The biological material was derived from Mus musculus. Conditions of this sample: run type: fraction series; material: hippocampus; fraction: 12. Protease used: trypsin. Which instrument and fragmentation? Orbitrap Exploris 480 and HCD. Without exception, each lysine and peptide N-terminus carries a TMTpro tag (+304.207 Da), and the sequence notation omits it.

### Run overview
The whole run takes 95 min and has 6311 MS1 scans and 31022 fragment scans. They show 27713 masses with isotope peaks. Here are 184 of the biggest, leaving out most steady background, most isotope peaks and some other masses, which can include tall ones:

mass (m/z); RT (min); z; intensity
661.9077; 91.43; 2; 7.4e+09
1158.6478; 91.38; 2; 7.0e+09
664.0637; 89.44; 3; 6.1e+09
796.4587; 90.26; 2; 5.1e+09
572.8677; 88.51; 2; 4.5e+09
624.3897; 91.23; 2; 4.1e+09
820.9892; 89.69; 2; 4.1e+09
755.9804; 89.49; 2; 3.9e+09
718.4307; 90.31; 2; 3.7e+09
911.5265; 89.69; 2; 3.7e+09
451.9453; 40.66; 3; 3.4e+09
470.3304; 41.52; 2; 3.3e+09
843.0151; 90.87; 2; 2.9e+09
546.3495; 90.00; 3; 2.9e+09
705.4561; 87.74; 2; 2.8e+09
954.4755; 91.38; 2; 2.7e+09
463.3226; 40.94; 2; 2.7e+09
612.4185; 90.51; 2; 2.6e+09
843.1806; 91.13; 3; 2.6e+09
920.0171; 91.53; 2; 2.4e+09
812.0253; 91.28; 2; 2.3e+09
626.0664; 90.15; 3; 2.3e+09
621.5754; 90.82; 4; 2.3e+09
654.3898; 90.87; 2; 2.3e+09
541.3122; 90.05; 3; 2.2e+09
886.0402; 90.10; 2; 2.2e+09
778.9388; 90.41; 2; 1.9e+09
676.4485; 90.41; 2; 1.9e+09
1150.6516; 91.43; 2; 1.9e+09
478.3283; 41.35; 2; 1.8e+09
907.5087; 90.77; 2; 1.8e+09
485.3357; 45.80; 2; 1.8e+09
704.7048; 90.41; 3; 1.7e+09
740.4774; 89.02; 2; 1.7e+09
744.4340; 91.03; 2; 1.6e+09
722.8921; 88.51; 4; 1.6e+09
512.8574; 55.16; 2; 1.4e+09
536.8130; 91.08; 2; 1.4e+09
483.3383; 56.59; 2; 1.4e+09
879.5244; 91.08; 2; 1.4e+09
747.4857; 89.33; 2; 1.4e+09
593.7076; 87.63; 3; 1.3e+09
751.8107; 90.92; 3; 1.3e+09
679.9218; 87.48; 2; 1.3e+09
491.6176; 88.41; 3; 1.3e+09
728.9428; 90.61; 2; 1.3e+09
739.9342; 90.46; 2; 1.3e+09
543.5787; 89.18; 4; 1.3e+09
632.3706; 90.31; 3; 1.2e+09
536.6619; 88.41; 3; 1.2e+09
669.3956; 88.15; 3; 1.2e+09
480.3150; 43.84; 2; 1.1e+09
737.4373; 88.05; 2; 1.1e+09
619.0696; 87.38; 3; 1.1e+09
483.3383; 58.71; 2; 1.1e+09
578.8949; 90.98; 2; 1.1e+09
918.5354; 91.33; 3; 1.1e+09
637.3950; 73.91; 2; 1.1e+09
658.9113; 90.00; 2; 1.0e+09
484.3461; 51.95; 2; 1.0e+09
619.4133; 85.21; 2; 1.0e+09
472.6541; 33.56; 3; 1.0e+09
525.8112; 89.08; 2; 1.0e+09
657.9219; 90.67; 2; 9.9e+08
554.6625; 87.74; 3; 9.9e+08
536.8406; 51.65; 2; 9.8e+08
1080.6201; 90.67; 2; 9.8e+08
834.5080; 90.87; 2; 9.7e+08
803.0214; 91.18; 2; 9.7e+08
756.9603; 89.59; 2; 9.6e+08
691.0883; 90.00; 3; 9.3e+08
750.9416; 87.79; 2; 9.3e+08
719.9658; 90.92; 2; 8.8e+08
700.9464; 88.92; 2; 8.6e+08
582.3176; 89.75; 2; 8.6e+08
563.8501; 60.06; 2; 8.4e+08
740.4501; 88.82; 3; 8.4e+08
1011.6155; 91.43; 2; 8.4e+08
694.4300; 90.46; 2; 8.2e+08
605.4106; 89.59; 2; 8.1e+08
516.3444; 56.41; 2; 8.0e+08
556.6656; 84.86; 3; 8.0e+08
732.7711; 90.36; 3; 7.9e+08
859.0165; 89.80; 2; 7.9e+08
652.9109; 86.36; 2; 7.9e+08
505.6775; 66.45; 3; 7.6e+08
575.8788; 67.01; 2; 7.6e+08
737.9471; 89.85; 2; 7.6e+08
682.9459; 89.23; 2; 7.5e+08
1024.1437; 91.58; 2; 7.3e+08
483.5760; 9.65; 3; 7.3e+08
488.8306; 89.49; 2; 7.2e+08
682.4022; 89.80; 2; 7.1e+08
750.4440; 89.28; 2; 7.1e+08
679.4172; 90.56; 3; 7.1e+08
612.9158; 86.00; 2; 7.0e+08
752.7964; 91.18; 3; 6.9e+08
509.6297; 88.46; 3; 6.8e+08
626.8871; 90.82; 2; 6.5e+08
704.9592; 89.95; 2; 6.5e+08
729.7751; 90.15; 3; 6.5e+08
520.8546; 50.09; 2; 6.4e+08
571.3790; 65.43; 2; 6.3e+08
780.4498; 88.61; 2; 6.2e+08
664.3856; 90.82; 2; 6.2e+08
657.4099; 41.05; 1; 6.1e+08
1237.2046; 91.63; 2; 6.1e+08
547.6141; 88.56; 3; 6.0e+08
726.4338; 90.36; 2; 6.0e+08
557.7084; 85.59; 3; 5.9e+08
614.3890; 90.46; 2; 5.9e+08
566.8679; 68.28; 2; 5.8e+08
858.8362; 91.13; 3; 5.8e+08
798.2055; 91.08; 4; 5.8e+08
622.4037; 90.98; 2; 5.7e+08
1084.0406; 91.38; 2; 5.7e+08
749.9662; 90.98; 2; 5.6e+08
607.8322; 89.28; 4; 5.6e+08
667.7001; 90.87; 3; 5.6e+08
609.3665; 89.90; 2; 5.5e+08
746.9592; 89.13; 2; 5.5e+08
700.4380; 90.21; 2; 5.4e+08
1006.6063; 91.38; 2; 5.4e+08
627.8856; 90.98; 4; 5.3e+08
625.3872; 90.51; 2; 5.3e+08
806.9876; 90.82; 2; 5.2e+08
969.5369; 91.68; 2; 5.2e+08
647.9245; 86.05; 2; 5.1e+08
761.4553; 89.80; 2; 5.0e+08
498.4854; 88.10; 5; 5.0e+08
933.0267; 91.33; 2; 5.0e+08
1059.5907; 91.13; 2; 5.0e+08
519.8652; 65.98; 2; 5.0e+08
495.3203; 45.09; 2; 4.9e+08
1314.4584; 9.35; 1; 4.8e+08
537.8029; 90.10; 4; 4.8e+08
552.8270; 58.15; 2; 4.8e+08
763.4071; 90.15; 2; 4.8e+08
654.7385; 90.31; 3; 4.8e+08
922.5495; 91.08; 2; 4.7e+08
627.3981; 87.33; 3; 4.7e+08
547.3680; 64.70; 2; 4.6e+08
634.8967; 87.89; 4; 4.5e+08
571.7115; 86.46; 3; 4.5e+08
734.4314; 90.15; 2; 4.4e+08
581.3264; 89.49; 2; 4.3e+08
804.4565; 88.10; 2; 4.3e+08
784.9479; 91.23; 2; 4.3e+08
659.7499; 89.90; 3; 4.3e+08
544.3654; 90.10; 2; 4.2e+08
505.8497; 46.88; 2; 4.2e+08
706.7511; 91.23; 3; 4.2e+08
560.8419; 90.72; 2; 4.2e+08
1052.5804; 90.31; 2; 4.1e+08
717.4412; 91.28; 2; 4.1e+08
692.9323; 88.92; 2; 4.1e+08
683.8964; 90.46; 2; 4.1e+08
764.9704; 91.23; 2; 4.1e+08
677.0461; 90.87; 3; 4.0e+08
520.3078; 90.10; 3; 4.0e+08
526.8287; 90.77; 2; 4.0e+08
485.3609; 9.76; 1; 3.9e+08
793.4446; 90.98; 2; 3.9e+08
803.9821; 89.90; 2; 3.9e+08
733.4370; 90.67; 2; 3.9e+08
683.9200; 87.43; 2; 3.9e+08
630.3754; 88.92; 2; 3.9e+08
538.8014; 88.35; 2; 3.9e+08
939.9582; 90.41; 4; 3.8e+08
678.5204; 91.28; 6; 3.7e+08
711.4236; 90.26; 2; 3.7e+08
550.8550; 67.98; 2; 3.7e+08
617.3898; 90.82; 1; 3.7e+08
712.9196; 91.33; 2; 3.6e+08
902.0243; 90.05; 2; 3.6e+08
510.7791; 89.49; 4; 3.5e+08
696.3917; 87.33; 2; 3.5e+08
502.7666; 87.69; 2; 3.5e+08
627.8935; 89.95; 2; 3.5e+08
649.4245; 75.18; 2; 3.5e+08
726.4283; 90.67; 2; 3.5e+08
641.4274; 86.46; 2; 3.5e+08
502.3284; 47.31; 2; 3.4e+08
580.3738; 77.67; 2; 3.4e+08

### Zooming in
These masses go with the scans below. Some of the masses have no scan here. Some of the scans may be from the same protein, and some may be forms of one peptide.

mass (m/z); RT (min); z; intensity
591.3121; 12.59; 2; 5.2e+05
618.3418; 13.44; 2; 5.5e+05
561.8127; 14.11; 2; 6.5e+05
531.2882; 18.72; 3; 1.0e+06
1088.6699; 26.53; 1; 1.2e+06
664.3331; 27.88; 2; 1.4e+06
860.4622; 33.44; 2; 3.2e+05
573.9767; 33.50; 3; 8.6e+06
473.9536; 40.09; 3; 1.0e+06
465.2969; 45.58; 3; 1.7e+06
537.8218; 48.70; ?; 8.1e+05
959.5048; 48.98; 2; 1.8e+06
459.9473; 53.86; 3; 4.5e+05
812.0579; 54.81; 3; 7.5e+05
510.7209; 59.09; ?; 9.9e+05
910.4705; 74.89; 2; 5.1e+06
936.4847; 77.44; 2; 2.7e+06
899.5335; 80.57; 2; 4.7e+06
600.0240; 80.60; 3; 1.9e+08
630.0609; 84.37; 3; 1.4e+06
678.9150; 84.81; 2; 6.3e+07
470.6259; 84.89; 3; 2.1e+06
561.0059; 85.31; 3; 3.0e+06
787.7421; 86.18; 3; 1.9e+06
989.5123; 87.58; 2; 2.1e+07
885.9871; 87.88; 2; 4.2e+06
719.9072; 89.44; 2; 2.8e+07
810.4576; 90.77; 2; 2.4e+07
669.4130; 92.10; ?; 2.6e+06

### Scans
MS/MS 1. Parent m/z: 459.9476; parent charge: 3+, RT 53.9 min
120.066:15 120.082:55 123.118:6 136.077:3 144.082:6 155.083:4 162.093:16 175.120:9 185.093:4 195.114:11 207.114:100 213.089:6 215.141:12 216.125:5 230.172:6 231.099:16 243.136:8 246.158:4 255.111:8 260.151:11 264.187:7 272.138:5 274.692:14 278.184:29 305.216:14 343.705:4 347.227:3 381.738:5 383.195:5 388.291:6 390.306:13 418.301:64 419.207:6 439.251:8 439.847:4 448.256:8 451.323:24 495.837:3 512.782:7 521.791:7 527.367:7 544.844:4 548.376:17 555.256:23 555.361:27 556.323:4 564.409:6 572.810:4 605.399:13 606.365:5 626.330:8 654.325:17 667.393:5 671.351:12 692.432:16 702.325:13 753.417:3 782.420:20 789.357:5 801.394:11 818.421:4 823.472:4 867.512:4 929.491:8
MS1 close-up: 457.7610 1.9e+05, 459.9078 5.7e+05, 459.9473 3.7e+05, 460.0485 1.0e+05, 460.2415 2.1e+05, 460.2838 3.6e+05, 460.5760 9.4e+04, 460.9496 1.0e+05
Candidate: IHMSGPK (near certain)
Source protein: AHNAK nucleoprotein (Ahnak, E9Q616)
Assigned peaks: 451.323 = y1, 548.376 = y2, 274.692 = y2++, 605.399 = y3, 692.432 = y4, 823.472 = y5, 418.301 = b1, 555.361 = b2, 278.184 = b2++, 343.705 = b3++, 390.306 = a1, 527.367 = a2, 305.216 = intact tag

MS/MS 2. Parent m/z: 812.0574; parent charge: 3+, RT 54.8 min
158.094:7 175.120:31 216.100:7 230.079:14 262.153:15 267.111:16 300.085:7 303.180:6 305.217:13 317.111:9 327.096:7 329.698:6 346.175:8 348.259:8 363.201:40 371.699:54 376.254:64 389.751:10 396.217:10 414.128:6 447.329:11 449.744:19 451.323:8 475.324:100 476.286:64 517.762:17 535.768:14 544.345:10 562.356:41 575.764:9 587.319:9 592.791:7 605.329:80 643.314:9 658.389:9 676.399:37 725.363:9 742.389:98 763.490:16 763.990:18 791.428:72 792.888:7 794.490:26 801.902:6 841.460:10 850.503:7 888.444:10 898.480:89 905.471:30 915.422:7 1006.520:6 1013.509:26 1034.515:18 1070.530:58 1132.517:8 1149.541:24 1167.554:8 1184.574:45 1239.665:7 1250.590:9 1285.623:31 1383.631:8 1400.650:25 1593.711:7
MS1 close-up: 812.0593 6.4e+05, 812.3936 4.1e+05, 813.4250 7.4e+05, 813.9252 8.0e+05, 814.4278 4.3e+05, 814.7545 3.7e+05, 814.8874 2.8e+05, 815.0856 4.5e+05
Candidate: AVSNDNEDTNGDGVHEITSR (near certain)
Source protein: Jouberin (Ahi1, Q8K3E5)
Assigned peaks: 175.120 = y1, 262.153 = y2, 363.201 = y3, 476.286 = y4, 605.329 = y5, 742.389 = y6, 371.699 = y6++, 841.460 = y7, 898.480 = y8, 449.744 = y8++, 1013.509 = y9, 1070.530 = y10, 535.768 = y10++, 1184.574 = y11, 592.791 = y11++, 1285.623 = y12, 643.314 = y12++, 1400.650 = y13, 376.254 = b1, 475.324 = b2, 562.356 = b3, 676.399 = b4, 791.428 = b5, 905.471 = b6, 1034.515 = b7, 1149.541 = b8, 1250.590 = b9, 1593.711 = b13, 915.422 = b15++, 158.094 = y1-NH3, 346.175 = y3-NH3, 587.319 = y5-H2O, 725.363 = y6-NH3, 1167.554 = y11-NH3, 1383.631 = y13-NH3, 544.345 = b3-H2O, 658.389 = b4-H2O, 888.444 = b6-NH3, 1132.517 = b8-NH3, 348.259 = a1, 447.329 = a2, 1006.520 = a7, 216.100 = TN internal, 230.079 = ND internal, 267.111 = HE internal, 317.111 = SND internal, 305.217 = intact tag

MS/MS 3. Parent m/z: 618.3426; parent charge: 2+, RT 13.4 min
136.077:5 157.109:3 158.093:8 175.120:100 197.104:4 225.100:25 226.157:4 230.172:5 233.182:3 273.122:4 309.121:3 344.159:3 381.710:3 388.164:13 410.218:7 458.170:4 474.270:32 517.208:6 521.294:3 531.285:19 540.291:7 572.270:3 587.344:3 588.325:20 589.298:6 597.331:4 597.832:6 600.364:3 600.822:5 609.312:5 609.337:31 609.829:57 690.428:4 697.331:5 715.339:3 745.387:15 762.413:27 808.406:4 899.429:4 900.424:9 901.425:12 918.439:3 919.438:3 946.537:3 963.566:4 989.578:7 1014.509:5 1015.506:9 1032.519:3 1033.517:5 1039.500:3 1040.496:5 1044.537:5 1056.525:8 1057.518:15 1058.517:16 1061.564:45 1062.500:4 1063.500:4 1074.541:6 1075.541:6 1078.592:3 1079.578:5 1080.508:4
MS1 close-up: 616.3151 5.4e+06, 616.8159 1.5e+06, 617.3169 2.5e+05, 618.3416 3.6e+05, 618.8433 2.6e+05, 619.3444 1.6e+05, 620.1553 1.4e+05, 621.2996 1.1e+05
Candidate: GREDIADR (very likely)
Source protein: Ras/Rap GTPase-activating protein SynGAP (Syngap1, F6SEU4)
Assigned peaks: 175.120 = y1, 474.270 = y4, 589.298 = y5, 762.413 = b4, 381.710 = b4++, 946.537 = b6, 1061.564 = b7, 531.285 = b7++, 157.109 = y1-H2O, 158.093 = y1-NH3, 273.122 = y2-NH3, 344.159 = y3-NH3, 572.270 = y5-NH3, 745.387 = b4-NH3, 1044.537 = b7-NH3, 609.337 = p-H2O++, 609.829 = p-NH3++

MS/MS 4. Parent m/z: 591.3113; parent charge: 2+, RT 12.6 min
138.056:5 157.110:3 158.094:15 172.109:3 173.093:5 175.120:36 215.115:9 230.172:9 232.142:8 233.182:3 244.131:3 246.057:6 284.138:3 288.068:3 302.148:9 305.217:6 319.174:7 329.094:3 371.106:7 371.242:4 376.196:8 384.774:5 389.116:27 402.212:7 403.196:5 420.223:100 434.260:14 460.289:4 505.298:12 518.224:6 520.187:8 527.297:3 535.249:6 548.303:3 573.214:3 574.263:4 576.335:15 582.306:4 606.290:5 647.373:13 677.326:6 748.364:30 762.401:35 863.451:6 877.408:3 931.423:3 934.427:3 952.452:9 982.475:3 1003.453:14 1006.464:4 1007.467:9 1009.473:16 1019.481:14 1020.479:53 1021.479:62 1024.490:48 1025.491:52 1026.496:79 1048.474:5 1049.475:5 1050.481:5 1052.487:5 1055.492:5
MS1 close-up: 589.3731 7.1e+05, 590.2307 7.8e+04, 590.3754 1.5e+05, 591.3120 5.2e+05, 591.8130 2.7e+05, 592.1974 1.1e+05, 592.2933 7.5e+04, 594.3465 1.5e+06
Candidate: EAAADTSGR (near certain)
Source protein: Formin-like protein 1 (Fmnl1, Q9JL26)
Assigned peaks: 175.120 = y1, 232.142 = y2, 319.174 = y3, 420.223 = y4, 535.249 = y5, 606.290 = y6, 677.326 = y7, 748.364 = y8, 434.260 = b1, 505.298 = b2, 576.335 = b3, 647.373 = b4, 762.401 = b5, 863.451 = b6, 157.110 = y1-H2O, 158.094 = y1-NH3, 215.115 = y2-NH3, 302.148 = y3-NH3, 402.212 = y4-H2O, 403.196 = y4-NH3, 518.224 = y5-NH3, 582.306 = p-H2O++, 305.217 = intact tag

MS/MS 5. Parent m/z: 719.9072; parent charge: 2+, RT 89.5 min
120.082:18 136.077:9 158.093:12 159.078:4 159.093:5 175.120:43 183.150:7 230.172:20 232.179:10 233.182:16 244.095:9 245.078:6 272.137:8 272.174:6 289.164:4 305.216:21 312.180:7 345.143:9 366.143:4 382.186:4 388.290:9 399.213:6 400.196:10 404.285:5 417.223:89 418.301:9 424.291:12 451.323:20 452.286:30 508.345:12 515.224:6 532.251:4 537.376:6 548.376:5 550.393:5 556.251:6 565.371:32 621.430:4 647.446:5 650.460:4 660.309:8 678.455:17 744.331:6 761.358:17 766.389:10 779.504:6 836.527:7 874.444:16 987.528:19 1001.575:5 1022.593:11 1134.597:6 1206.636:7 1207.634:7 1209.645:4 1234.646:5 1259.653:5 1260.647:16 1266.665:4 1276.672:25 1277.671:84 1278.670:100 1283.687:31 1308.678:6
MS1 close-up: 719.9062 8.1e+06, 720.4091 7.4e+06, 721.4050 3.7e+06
Candidate: FLITGADQNR (near certain)
Source protein: Enhancer of mRNA-decapping protein 4 (Edc4, Q3UJB9)
Assigned peaks: 175.120 = y1, 289.164 = y2, 417.223 = y3, 532.251 = y4, 660.309 = y6, 761.358 = y7, 874.444 = y8, 987.528 = y9, 452.286 = b1, 565.371 = b2, 678.455 = b3, 779.504 = b4, 836.527 = b5, 1022.593 = b7, 158.093 = y1-NH3, 272.137 = y2-NH3, 399.213 = y3-H2O, 400.196 = y3-NH3, 515.224 = y4-NH3, 744.331 = y7-NH3, 424.291 = a1, 537.376 = a2, 650.460 = a3, 159.078 = TG internal, 244.095 = DQ internal, 345.143 = TGAD internal, 120.082 = immonium F, 305.216 = intact tag

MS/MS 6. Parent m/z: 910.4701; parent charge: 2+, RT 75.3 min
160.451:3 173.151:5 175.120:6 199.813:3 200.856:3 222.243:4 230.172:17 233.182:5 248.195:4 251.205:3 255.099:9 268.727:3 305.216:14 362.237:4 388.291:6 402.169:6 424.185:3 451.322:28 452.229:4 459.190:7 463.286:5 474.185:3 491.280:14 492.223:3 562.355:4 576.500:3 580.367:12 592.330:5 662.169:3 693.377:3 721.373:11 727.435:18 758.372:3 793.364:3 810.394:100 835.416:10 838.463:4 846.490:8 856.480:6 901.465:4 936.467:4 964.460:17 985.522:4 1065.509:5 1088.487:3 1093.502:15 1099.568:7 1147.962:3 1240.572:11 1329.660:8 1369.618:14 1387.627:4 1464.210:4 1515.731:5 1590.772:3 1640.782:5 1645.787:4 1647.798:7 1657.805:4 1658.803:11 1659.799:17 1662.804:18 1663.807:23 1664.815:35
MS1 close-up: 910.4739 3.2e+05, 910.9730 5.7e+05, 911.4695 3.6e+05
Candidate: GETENEEFEK (near certain)
Source protein: Caldesmon 1 (Cald1, E9QA15)
Assigned peaks: 451.322 = y1, 580.367 = y2, 727.435 = y3, 856.480 = y4, 985.522 = y5, 1099.568 = y6, 1329.660 = y8, 362.237 = b1, 491.280 = b2, 592.330 = b3, 721.373 = b4, 835.416 = b5, 964.460 = b6, 1093.502 = b7, 1240.572 = b8, 1369.618 = b9, 562.355 = y2-H2O, 838.463 = y4-H2O, 463.286 = a2, 693.377 = a4, 936.467 = a6, 1065.509 = a7, 901.465 = p-H2O++, 474.185 = ETEN internal, 305.216 = intact tag

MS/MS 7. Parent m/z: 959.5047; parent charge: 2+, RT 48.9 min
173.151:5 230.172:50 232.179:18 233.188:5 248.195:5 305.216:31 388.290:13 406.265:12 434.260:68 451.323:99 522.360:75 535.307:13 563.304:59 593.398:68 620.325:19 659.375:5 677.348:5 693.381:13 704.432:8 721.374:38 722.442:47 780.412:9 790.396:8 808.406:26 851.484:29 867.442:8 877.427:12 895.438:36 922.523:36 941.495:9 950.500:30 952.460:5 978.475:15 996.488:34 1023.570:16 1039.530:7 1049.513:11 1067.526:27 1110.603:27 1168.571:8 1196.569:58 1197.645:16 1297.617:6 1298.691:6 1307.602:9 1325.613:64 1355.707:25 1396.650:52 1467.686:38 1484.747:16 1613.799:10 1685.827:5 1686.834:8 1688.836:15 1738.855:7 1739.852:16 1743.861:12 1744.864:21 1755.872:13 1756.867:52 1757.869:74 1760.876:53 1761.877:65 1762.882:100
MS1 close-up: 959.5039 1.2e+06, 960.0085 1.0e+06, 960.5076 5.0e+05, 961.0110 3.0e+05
Candidate: EEGTSSTAEEAAK (near certain)
Source protein: Methionine aminopeptidase 2 (Metap2, O08663)
Assigned peaks: 451.323 = y1, 522.360 = y2, 593.398 = y3, 722.442 = y4, 851.484 = y5, 922.523 = y6, 1023.570 = y7, 1110.603 = y8, 1197.645 = y9, 1298.691 = y10, 1355.707 = y11, 1484.747 = y12, 434.260 = b1, 563.304 = b2, 620.325 = b3, 721.374 = b4, 808.406 = b5, 895.438 = b6, 996.488 = b7, 1067.526 = b8, 1196.569 = b9, 1325.613 = b10, 1396.650 = b11, 1467.686 = b12, 704.432 = y4-H2O, 790.396 = b5-H2O, 877.427 = b6-H2O, 978.475 = b7-H2O, 1049.513 = b8-H2O, 1307.602 = b10-H2O, 406.265 = a1, 535.307 = a2, 693.381 = a4, 780.412 = a5, 867.442 = a6, 1039.530 = a8, 1168.571 = a9, 1297.617 = a10, 950.500 = p-H2O++, 305.216 = intact tag

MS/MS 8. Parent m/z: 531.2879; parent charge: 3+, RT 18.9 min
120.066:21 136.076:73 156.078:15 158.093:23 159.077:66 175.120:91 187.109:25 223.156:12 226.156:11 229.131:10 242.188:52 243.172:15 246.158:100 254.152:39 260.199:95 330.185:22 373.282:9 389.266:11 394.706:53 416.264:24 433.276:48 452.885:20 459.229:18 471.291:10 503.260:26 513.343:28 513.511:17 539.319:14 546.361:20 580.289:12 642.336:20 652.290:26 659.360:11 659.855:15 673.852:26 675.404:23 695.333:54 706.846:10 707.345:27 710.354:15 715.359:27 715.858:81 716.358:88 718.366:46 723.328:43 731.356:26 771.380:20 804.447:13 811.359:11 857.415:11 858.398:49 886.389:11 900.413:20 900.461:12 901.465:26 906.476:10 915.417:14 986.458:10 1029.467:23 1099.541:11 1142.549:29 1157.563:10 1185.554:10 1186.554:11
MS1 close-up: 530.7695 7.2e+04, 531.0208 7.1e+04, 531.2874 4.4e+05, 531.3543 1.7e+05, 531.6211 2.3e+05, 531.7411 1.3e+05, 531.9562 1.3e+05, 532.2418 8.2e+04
Candidate: QLEEERQEAR (near certain)
Source protein: Trafficking protein particle complex subunit 9 (Trappc9, Q3U0M1)
Assigned peaks: 175.120 = y1, 246.158 = y2, 503.260 = y4, 659.360 = y5, 330.185 = y5++, 394.706 = y6++, 459.229 = y7++, 580.289 = y9++, 433.276 = b1, 546.361 = b2, 675.404 = b3, 804.447 = b4, 673.852 = b8++, 158.093 = y1-NH3, 229.131 = y2-NH3, 642.336 = y5-NH3, 771.380 = y6-NH3, 1029.467 = y8-NH3, 1142.549 = y9-NH3

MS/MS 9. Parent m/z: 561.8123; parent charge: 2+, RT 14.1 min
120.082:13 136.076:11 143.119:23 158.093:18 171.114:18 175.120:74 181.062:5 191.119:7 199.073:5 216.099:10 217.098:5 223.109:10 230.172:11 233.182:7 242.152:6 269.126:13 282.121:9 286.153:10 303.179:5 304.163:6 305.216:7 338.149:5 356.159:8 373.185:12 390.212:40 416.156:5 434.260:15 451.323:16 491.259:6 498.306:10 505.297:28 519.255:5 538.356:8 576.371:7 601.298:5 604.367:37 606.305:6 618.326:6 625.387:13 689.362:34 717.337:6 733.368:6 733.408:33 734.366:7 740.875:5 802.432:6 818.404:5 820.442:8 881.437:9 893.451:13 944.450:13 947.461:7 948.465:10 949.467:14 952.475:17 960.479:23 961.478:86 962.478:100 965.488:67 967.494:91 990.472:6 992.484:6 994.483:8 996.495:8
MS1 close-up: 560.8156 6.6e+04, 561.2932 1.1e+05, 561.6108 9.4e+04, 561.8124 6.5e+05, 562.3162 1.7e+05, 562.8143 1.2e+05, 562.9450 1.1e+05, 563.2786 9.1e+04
Candidate: EAVESQR (near certain)
Source protein: Alpha-taxilin (Txlna, Q6PAM1)
Assigned peaks: 175.120 = y1, 303.179 = y2, 390.212 = y3, 519.255 = y4, 618.326 = y5, 689.362 = y6, 434.260 = b1, 505.297 = b2, 604.367 = b3, 733.408 = b4, 820.442 = b5, 158.093 = y1-NH3, 286.153 = y2-NH3, 373.185 = y3-NH3, 601.298 = y5-NH3, 802.432 = b5-H2O, 576.371 = a3, 305.216 = intact tag

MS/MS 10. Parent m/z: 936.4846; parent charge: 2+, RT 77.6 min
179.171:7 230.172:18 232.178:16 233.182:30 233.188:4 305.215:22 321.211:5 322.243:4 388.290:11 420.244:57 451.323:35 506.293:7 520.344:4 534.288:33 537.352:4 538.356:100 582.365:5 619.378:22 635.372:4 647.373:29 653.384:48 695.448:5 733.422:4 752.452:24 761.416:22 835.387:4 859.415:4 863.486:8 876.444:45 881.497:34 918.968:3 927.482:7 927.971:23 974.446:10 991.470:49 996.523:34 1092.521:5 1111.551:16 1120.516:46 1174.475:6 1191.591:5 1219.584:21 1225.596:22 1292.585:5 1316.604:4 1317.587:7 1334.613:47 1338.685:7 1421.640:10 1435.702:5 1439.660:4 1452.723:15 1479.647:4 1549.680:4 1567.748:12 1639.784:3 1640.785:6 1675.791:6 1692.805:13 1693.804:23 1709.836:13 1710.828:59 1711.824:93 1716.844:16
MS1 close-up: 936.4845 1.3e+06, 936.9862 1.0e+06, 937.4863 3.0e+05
Candidate: DNLNDDEVDSK (near certain)
Source protein: Tyrosine-protein kinase Lyn (Lyn, P25911)
Assigned peaks: 451.323 = y1, 538.356 = y2, 653.384 = y3, 752.452 = y4, 881.497 = y5, 996.523 = y6, 1111.551 = y7, 1225.596 = y8, 1338.685 = y9, 1452.723 = y10, 420.244 = b1, 534.288 = b2, 647.373 = b3, 761.416 = b4, 876.444 = b5, 991.470 = b6, 1120.516 = b7, 1219.584 = b8, 1334.613 = b9, 1421.640 = b10, 520.344 = y2-H2O, 635.372 = y3-H2O, 863.486 = y5-H2O, 1435.702 = y10-NH3, 859.415 = b5-NH3, 974.446 = b6-NH3, 1316.604 = b9-H2O, 1317.587 = b9-NH3, 506.293 = a2, 619.378 = a3, 733.422 = a4, 1092.521 = a7, 1191.591 = a8, 927.482 = p-H2O++, 927.971 = p-NH3++, 305.215 = intact tag

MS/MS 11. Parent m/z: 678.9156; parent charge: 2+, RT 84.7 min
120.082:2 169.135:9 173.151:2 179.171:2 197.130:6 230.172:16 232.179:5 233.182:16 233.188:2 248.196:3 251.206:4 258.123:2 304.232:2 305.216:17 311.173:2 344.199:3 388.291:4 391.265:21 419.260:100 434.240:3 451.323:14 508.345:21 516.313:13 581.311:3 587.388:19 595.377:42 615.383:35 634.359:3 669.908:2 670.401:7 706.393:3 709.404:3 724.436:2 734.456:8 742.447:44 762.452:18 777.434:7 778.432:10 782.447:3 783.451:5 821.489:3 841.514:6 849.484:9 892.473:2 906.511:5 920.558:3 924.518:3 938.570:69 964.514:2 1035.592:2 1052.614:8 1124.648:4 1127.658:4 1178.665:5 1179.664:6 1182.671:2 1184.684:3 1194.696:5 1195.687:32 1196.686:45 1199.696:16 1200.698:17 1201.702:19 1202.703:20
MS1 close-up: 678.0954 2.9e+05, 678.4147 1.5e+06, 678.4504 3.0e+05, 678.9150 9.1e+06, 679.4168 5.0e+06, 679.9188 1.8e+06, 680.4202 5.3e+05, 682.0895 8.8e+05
Candidate: NPVFSGK (near certain)
Source protein: G protein-regulated inducer of neurite outgrowth 1 (Gprin1, Q3UNH4)
Assigned peaks: 451.323 = y1, 508.345 = y2, 595.377 = y3, 742.447 = y4, 841.514 = y5, 938.570 = y6, 419.260 = b1, 516.313 = b2, 615.383 = b3, 762.452 = b4, 849.484 = b5, 906.511 = b6, 724.436 = y4-H2O, 920.558 = y6-H2O, 391.265 = a1, 587.388 = a3, 734.456 = a4, 821.489 = a5, 669.908 = p-H2O++, 670.401 = p-NH3++, 169.135 = PV-CO internal, 197.130 = PV internal, 344.199 = PVF internal, 120.082 = immonium F, 305.216 = intact tag

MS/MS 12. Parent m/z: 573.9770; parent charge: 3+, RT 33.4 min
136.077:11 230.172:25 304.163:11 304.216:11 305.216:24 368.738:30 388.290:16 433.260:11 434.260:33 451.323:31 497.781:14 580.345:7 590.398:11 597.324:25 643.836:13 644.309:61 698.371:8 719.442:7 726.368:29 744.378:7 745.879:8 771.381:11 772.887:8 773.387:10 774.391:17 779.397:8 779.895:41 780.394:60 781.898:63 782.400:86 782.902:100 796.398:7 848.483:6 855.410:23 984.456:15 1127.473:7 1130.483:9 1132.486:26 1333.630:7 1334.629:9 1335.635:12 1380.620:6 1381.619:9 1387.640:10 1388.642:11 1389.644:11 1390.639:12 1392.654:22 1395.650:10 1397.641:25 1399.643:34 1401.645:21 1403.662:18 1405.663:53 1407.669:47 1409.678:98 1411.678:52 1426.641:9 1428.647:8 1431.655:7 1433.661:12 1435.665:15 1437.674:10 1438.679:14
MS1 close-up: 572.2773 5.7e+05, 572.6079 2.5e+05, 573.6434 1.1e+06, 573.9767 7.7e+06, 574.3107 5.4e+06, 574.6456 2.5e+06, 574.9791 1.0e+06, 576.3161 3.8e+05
Candidate: EYEEEERK (near certain)
Source protein: Hsp90 co-chaperone Cdc37 (Cdc37, Q61081)
Assigned peaks: 451.323 = y1, 304.216 = y2++, 368.738 = y3++, 433.260 = y4++, 497.781 = y5++, 643.836 = y7++, 434.260 = b1, 597.324 = b2, 726.368 = b3, 855.410 = b4, 984.456 = b5, 590.398 = y2-NH3, 719.442 = y3-NH3, 848.483 = y4-NH3, 698.371 = a3, 136.077 = immonium Y, 305.216 = intact tag

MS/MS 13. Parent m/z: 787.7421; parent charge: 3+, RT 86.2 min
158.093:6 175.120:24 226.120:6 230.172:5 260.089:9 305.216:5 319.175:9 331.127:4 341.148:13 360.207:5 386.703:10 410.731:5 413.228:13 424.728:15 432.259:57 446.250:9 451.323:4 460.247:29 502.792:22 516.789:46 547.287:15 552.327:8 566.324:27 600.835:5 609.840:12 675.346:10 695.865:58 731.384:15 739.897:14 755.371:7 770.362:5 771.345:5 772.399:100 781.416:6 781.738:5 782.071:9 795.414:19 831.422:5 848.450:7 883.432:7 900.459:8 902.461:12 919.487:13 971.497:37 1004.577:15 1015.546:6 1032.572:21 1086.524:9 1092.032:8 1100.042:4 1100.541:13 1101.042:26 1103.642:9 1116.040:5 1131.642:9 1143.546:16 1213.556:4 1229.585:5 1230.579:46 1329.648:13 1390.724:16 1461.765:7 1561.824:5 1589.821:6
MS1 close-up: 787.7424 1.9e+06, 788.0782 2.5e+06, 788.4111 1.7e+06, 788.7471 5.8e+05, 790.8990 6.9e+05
Candidate: REEEALVSGDAQPQDLGSR (near certain)
Source protein: E3 SUMO-protein ligase CBX4 (Cbx4, O55187)
Assigned peaks: 175.120 = y1, 319.175 = y3, 432.259 = y4, 547.287 = y5, 675.346 = y6, 772.399 = y7, 386.703 = y7++, 900.459 = y8, 971.497 = y9, 1086.524 = y10, 1143.546 = y11, 1230.579 = y12, 1329.648 = y13, 360.207 = b3++, 848.450 = b4, 424.728 = b4++, 919.487 = b5, 460.247 = b5++, 1032.572 = b6, 516.789 = b6++, 1131.642 = b7, 566.324 = b7++, 609.840 = b8++, 1390.724 = b10, 695.865 = b10++, 1461.765 = b11, 731.384 = b11++, 1589.821 = b12, 795.414 = b12++, 158.093 = y1-NH3, 755.371 = y7-NH3, 883.432 = y8-NH3, 1213.556 = y12-NH3, 831.422 = b4-NH3, 902.461 = b5-NH3, 1015.546 = b6-NH3, 600.835 = b8-H2O++, 1004.577 = a6, 1103.642 = a7, 1561.824 = a12, 781.738 = p-H2O+++, 782.071 = p-NH3+++, 226.120 = QP internal, 260.089 = SGD internal, 331.127 = SGDA internal, 341.148 = PQD internal, 305.216 = intact tag

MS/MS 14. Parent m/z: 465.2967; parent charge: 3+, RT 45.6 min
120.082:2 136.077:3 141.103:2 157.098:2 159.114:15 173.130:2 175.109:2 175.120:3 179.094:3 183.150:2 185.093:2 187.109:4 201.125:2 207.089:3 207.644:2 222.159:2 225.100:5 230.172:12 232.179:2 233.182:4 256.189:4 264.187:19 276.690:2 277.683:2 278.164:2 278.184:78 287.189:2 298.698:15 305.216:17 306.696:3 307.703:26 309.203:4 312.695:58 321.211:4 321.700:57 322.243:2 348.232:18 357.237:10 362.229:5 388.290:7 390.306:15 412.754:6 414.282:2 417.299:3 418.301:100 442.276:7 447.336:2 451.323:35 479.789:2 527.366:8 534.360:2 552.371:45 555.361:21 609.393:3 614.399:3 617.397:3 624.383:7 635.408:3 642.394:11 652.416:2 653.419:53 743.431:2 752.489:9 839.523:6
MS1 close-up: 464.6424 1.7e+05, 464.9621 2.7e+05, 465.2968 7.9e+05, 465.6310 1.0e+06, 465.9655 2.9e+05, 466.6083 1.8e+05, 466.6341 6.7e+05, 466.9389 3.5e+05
Candidate: LHSVTTK (near certain)
Source protein: Olfactomedin-like protein 2B (Olfml2b, Q3V1G4)
Assigned peaks: 451.323 = y1, 552.371 = y2, 276.690 = y2++, 653.419 = y3, 752.489 = y4, 839.523 = y5, 418.301 = b1, 555.361 = b2, 278.184 = b2++, 642.394 = b3, 321.700 = b3++, 534.360 = y2-H2O, 635.408 = y3-H2O, 479.789 = y6-H2O++, 624.383 = b3-H2O, 312.695 = b3-H2O++, 362.229 = b4-H2O++, 412.754 = b5-H2O++, 390.306 = a1, 527.366 = a2, 614.399 = a3, 159.114 = SV-CO internal, 173.130 = VT-CO internal, 187.109 = SV internal, 201.125 = VT internal, 207.089 = HS-H2O internal, 225.100 = HS internal, 305.216 = intact tag

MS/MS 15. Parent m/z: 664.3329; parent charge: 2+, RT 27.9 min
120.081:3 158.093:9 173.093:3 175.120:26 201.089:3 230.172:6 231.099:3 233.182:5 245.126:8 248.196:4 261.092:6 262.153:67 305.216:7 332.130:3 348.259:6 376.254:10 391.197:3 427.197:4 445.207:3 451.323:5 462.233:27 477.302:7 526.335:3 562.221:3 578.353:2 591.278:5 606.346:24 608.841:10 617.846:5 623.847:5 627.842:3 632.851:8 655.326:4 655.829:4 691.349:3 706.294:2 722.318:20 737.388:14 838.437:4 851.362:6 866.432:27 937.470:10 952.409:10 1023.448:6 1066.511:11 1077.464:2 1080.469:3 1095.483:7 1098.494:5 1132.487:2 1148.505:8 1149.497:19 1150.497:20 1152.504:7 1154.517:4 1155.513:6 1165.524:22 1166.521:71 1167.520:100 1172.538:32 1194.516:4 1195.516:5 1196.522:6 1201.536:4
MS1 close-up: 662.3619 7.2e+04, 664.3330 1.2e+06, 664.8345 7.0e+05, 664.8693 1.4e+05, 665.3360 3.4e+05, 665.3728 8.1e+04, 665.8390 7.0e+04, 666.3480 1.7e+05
Candidate: ATEMEAESR (near certain)
Source protein: Nuclear mitotic apparatus protein 1 (Numa1, E9Q7G0)
Assigned peaks: 175.120 = y1, 262.153 = y2, 391.197 = y3, 462.233 = y4, 591.278 = y5, 722.318 = y6, 851.362 = y7, 952.409 = y8, 376.254 = b1, 477.302 = b2, 606.346 = b3, 737.388 = b4, 866.432 = b5, 937.470 = b6, 1066.511 = b7, 158.093 = y1-NH3, 245.126 = y2-NH3, 445.207 = y4-NH3, 348.259 = a1, 578.353 = a3, 838.437 = a5, 655.326 = p-H2O++, 173.093 = EA-CO internal, 201.089 = EA internal, 231.099 = TE internal, 261.092 = EM internal, 332.130 = MEA internal, 305.216 = intact tag, 655.829 = p-H2O++ 13C

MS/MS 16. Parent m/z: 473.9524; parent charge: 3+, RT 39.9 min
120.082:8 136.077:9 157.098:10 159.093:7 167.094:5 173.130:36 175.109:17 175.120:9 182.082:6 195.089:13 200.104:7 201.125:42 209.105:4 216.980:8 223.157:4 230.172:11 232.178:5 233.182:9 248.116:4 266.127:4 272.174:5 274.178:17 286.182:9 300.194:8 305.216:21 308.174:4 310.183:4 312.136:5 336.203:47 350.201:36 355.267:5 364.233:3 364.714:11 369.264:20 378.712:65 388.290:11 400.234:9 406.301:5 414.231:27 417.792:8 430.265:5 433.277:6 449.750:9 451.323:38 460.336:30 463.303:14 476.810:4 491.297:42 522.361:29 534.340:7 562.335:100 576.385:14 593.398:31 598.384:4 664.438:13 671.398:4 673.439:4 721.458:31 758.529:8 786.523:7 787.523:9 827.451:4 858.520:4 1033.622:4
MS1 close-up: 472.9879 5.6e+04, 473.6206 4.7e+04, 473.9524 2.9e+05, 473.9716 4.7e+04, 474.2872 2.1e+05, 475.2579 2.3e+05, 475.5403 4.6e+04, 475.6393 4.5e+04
Candidate: WAHGAAAK (near certain)
Source protein: E3 SUMO-protein ligase CBX4 (Cbx4, O55187)
Assigned peaks: 451.323 = y1, 522.361 = y2, 593.398 = y3, 664.438 = y4, 721.458 = y5, 858.520 = y6, 491.297 = b1, 562.335 = b2, 350.201 = b3++, 378.712 = b4++, 827.451 = b5, 414.231 = b5++, 449.750 = b6++, 463.303 = a1, 534.340 = a2, 671.398 = a3, 167.094 = HG-CO internal, 195.089 = HG internal, 200.104 = GAA internal, 209.105 = AH internal, 266.127 = AHG internal, 159.093 = immonium W, 305.216 = intact tag

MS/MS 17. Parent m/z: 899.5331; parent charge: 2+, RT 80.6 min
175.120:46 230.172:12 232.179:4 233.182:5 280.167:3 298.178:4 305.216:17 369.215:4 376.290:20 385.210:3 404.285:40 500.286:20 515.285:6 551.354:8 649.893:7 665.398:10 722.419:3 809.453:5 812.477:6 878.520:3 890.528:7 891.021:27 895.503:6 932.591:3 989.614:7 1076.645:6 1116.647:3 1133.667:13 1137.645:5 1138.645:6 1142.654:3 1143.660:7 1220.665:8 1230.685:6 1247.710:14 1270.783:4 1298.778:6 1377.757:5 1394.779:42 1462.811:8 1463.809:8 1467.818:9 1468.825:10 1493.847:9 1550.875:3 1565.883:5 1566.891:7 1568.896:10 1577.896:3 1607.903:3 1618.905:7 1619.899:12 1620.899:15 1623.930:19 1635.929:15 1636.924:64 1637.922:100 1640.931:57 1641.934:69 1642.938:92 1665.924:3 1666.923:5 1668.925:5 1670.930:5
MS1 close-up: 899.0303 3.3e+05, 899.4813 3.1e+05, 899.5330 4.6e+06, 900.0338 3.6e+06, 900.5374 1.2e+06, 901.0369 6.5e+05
Candidate: VFNGSGKPIDR (near certain)
Source protein: V-type proton ATPase subunit B, brain isoform (Atp6v1b2, P62814)
Assigned peaks: 175.120 = y1, 500.286 = y4, 932.591 = y5, 989.614 = y6, 1076.645 = y7, 1133.667 = y8, 1247.710 = y9, 1394.779 = y10, 404.285 = b1, 551.354 = b2, 665.398 = b3, 722.419 = b4, 809.453 = b5, 1298.778 = b7, 649.893 = b7++, 812.477 = b10++, 1116.647 = y8-NH3, 1230.685 = y9-NH3, 1377.757 = y10-NH3, 376.290 = a1, 1270.783 = a7, 890.528 = p-H2O++, 891.021 = p-NH3++, 305.216 = intact tag

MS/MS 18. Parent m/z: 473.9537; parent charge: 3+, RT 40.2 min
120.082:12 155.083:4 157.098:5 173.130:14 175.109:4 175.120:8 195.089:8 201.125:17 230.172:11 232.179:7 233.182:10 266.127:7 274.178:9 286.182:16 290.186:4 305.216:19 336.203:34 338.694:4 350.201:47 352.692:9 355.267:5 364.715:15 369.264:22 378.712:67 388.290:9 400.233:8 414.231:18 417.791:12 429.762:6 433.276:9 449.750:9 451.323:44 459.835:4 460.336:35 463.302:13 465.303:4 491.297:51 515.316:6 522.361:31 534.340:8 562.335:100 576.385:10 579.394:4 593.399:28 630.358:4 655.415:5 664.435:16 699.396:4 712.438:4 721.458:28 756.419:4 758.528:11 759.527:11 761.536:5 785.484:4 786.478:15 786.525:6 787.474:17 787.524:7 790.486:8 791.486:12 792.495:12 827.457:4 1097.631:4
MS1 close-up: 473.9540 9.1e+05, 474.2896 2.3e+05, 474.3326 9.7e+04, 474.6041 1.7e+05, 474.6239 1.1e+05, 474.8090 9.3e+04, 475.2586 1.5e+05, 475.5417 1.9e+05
The same precursor as scan 16 and at about the same time. The peaks in common include that scan's b5, b5++, b6++, y1, y2, y3, y4 and y5.
Candidate: WAHGAAAK (near certain)
Source protein: E3 SUMO-protein ligase CBX4 (Cbx4, O55187)
Assigned peaks: 451.323 = y1, 522.361 = y2, 593.399 = y3, 664.435 = y4, 721.458 = y5, 429.762 = y6++, 491.297 = b1, 562.335 = b2, 699.396 = b3, 350.201 = b3++, 756.419 = b4, 378.712 = b4++, 827.457 = b5, 414.231 = b5++, 449.750 = b6++, 463.302 = a1, 534.340 = a2, 195.089 = HG internal, 266.127 = AHG internal, 305.216 = intact tag

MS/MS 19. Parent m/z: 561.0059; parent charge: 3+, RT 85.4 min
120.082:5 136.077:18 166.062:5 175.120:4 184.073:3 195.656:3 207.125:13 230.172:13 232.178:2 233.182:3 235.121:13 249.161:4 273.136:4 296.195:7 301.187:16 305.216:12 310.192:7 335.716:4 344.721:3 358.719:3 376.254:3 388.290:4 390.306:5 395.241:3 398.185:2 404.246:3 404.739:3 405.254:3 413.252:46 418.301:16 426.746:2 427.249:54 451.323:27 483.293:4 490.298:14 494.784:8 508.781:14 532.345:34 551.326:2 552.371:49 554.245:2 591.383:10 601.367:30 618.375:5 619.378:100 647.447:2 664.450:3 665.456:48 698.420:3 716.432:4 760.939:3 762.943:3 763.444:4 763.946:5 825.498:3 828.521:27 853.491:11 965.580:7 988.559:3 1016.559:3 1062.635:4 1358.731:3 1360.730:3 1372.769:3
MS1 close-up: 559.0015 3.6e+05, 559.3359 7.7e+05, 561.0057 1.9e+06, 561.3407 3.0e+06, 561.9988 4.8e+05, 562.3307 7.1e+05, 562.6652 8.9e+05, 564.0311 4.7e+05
Candidate: INSPHYLTK (near certain)
Source protein: Calpain-7 (Capn7, Q9R1S8)
Assigned peaks: 451.323 = y1, 552.371 = y2, 665.456 = y3, 828.521 = y4, 965.580 = y5, 483.293 = y5++, 1062.635 = y6, 418.301 = b1, 532.345 = b2, 619.378 = b3, 716.432 = b4, 853.491 = b5, 427.249 = b5++, 1016.559 = b6, 508.781 = b6++, 647.447 = y3-H2O, 601.367 = b3-H2O, 698.420 = b4-H2O, 390.306 = a1, 591.383 = a3, 825.498 = a5, 988.559 = a6, 207.125 = PH-CO internal, 235.121 = PH internal, 398.185 = PHY internal, 136.077 = immonium Y, 305.216 = intact tag

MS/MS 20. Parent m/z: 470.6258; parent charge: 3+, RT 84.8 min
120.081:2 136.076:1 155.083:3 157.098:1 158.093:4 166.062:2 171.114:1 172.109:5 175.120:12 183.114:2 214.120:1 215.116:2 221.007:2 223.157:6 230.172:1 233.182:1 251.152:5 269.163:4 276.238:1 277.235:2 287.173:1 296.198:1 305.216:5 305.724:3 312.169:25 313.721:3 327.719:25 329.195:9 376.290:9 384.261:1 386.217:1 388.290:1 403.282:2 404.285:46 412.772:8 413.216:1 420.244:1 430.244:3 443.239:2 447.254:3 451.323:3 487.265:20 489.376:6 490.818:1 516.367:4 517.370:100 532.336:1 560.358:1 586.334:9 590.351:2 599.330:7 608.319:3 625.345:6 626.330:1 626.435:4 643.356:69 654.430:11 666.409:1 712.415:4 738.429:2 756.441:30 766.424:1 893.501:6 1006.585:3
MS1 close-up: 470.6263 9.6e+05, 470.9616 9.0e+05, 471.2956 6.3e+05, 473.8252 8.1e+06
Candidate: VIHLGVGTPGR (near certain)
Source protein: Protein CMSS1 (Cmss1, Q9CZT6)
Assigned peaks: 175.120 = y1, 329.195 = y3, 430.244 = y4, 487.265 = y5, 586.334 = y6, 643.356 = y7, 756.441 = y8, 893.501 = y9, 447.254 = y9++, 1006.585 = y10, 404.285 = b1, 517.370 = b2, 654.430 = b3, 327.719 = b3++, 384.261 = b4++, 412.772 = b5++, 490.818 = b7++, 158.093 = y1-NH3, 215.116 = y2-NH3, 312.169 = y3-NH3, 413.216 = y4-NH3, 625.345 = y7-H2O, 626.330 = y7-NH3, 738.429 = y8-H2O, 532.336 = b8-H2O++, 376.290 = a1, 489.376 = a2, 626.435 = a3, 155.083 = PG internal, 157.098 = GV internal, 171.114 = LG internal, 214.120 = GVG internal, 223.157 = IH-CO internal, 251.152 = IH internal, 305.216 = intact tag

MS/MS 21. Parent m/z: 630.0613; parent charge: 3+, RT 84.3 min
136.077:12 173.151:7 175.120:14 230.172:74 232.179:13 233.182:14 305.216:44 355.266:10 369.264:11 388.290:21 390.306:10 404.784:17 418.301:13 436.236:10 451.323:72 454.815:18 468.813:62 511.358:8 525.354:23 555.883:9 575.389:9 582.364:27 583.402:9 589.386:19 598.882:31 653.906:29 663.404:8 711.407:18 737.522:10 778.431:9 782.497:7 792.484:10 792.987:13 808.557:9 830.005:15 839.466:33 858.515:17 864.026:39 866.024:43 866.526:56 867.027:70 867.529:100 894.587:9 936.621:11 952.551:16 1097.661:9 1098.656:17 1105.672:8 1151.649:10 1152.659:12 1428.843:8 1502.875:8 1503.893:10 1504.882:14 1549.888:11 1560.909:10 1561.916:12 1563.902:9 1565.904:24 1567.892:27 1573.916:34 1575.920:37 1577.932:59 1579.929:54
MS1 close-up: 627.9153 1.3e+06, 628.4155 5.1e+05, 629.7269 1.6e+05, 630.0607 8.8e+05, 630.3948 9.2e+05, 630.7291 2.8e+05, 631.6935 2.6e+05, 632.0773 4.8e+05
Candidate: KAQIQEMK (near certain)
Source protein: Coiled-coil domain-containing protein 25 (Ccdc25, Q78PG9)
Assigned peaks: 451.323 = y1, 582.364 = y2, 711.407 = y3, 839.466 = y4, 952.551 = y5, 1151.649 = y7, 737.522 = b1, 369.264 = b1++, 808.557 = b2, 404.784 = b2++, 936.621 = b3, 468.813 = b3++, 525.354 = b4++, 589.386 = b5++, 653.906 = b6++, 305.216 = intact tag, 1152.659 = y7 13C

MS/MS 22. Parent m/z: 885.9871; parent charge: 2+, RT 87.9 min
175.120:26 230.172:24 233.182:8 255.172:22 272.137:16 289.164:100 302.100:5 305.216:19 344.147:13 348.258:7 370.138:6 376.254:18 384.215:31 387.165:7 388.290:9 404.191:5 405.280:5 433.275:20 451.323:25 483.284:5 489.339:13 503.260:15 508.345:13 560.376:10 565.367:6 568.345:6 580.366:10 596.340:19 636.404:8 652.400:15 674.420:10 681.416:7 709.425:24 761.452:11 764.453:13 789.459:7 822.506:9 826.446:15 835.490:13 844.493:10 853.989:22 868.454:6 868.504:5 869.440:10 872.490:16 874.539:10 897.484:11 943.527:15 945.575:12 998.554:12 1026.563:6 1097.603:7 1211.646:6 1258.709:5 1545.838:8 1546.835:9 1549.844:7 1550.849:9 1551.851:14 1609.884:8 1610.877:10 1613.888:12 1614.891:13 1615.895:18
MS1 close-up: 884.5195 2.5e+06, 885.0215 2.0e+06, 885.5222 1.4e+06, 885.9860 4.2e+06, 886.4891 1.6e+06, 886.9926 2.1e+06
Candidate: QYLYAM[Oxidation]TEK (near certain)
Source protein: Plexin-A1 (Plxna1, P70206)
Assigned peaks: 451.323 = y1, 580.366 = y2, 681.416 = y3, 433.275 = b1, 596.340 = b2, 709.425 = b3, 872.490 = b4, 943.527 = b5, 764.453 = y4-CH4SO, 835.490 = y5-CH4SO, 998.554 = y6-CH4SO, 1026.563 = b6-CH4SO, 405.280 = a1, 568.345 = a2, 844.493 = a4, 853.989 = p-CH4SO++, 305.216 = intact tag

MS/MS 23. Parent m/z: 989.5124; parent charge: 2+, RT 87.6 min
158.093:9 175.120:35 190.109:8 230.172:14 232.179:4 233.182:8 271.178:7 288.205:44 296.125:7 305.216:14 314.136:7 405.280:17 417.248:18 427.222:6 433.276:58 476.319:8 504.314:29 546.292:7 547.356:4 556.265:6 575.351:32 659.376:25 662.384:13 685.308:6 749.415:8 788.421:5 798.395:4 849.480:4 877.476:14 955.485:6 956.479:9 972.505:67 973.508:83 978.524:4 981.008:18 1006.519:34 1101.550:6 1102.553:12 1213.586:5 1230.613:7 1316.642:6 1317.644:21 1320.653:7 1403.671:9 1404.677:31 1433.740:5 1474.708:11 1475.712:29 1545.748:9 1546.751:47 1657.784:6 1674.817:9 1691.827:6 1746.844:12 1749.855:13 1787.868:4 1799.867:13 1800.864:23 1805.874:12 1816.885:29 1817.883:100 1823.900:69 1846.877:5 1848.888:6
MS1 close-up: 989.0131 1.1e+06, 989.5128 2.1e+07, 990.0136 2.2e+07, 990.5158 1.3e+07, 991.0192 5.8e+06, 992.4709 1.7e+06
Candidate: QAASSQEPSELEELR (near certain)
Source protein: Nuclear mitotic apparatus protein 1 (Numa1, E9Q7G0)
Assigned peaks: 175.120 = y1, 288.205 = y2, 417.248 = y3, 546.292 = y4, 659.376 = y5, 788.421 = y6, 972.505 = y8, 1101.550 = y9, 1316.642 = y11, 1403.671 = y12, 1474.708 = y13, 1545.748 = y14, 433.276 = b1, 504.314 = b2, 575.351 = b3, 662.384 = b4, 749.415 = b5, 877.476 = b6, 1006.519 = b7, 158.093 = y1-NH3, 271.178 = y2-NH3, 955.485 = y8-NH3, 405.280 = a1, 476.319 = a2, 547.356 = a3, 849.480 = a6, 978.524 = a7, 981.008 = p-NH3++, 296.125 = EPS-H2O internal, 314.136 = EPS internal, 427.222 = PSEL internal, 556.265 = PSELE internal, 685.308 = PSELEE internal, 305.216 = intact tag

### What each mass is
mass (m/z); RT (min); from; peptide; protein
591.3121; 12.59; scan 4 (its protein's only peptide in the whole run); EAAADTSGR; Fmnl1 (rests on one peptide)
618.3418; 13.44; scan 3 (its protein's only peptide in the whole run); GREDIADR; Syngap1 (rests on one peptide)
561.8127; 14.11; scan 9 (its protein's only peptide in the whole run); EAVESQR; Txlna (rests on one peptide)
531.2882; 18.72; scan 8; QLEEERQEAR; Trappc9
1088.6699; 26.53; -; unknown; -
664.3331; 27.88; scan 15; ATEMEAESR; Numa1
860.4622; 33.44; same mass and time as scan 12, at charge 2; EYEEEERK; Cdc37
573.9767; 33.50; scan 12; EYEEEERK; Cdc37
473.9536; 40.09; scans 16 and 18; WAHGAAAK; Cbx4
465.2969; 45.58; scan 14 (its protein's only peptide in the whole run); LHSVTTK; Olfml2b (rests on one peptide)
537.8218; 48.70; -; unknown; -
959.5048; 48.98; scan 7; EEGTSSTAEEAAK; Metap2
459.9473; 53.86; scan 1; IHMSGPK; Ahnak
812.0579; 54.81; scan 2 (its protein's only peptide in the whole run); AVSNDNEDTNGDGVHEITSR; Ahi1 (rests on one peptide)
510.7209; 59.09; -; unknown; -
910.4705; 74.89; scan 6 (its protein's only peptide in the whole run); GETENEEFEK; Cald1 (rests on one peptide)
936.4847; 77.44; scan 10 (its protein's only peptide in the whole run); DNLNDDEVDSK; Lyn (rests on one peptide)
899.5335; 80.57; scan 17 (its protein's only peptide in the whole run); VFNGSGKPIDR; Atp6v1b2 (rests on one peptide)
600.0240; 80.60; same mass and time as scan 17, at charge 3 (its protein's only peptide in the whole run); VFNGSGKPIDR; Atp6v1b2 (rests on one peptide)
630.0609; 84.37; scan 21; KAQIQEMK; Ccdc25
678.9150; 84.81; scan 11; NPVFSGK; Gprin1
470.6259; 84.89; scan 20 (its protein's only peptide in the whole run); VIHLGVGTPGR; Cmss1 (rests on one peptide)
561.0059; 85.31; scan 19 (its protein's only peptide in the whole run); INSPHYLTK; Capn7 (rests on one peptide)
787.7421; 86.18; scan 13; REEEALVSGDAQPQDLGSR; Cbx4
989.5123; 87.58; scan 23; QAASSQEPSELEELR; Numa1
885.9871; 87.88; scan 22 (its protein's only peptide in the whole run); QYLYAM[Oxidation]TEK; Plxna1 (rests on one peptide)
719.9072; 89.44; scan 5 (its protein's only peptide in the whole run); FLITGADQNR; Edc4 (rests on one peptide)
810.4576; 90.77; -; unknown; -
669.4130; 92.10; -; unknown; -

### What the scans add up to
- Scans 13, 16 and 18: 2 peptides of E3 SUMO-protein ligase CBX4 (Cbx4, O55187). These scans cover residues 198-205 and 329-347 of its 551 residues.
- Scans 15 and 23: 2 peptides of Nuclear mitotic apparatus protein 1 (Numa1, E9Q7G0). These scans cover residues 266-280 and 730-738 of its 2094 residues.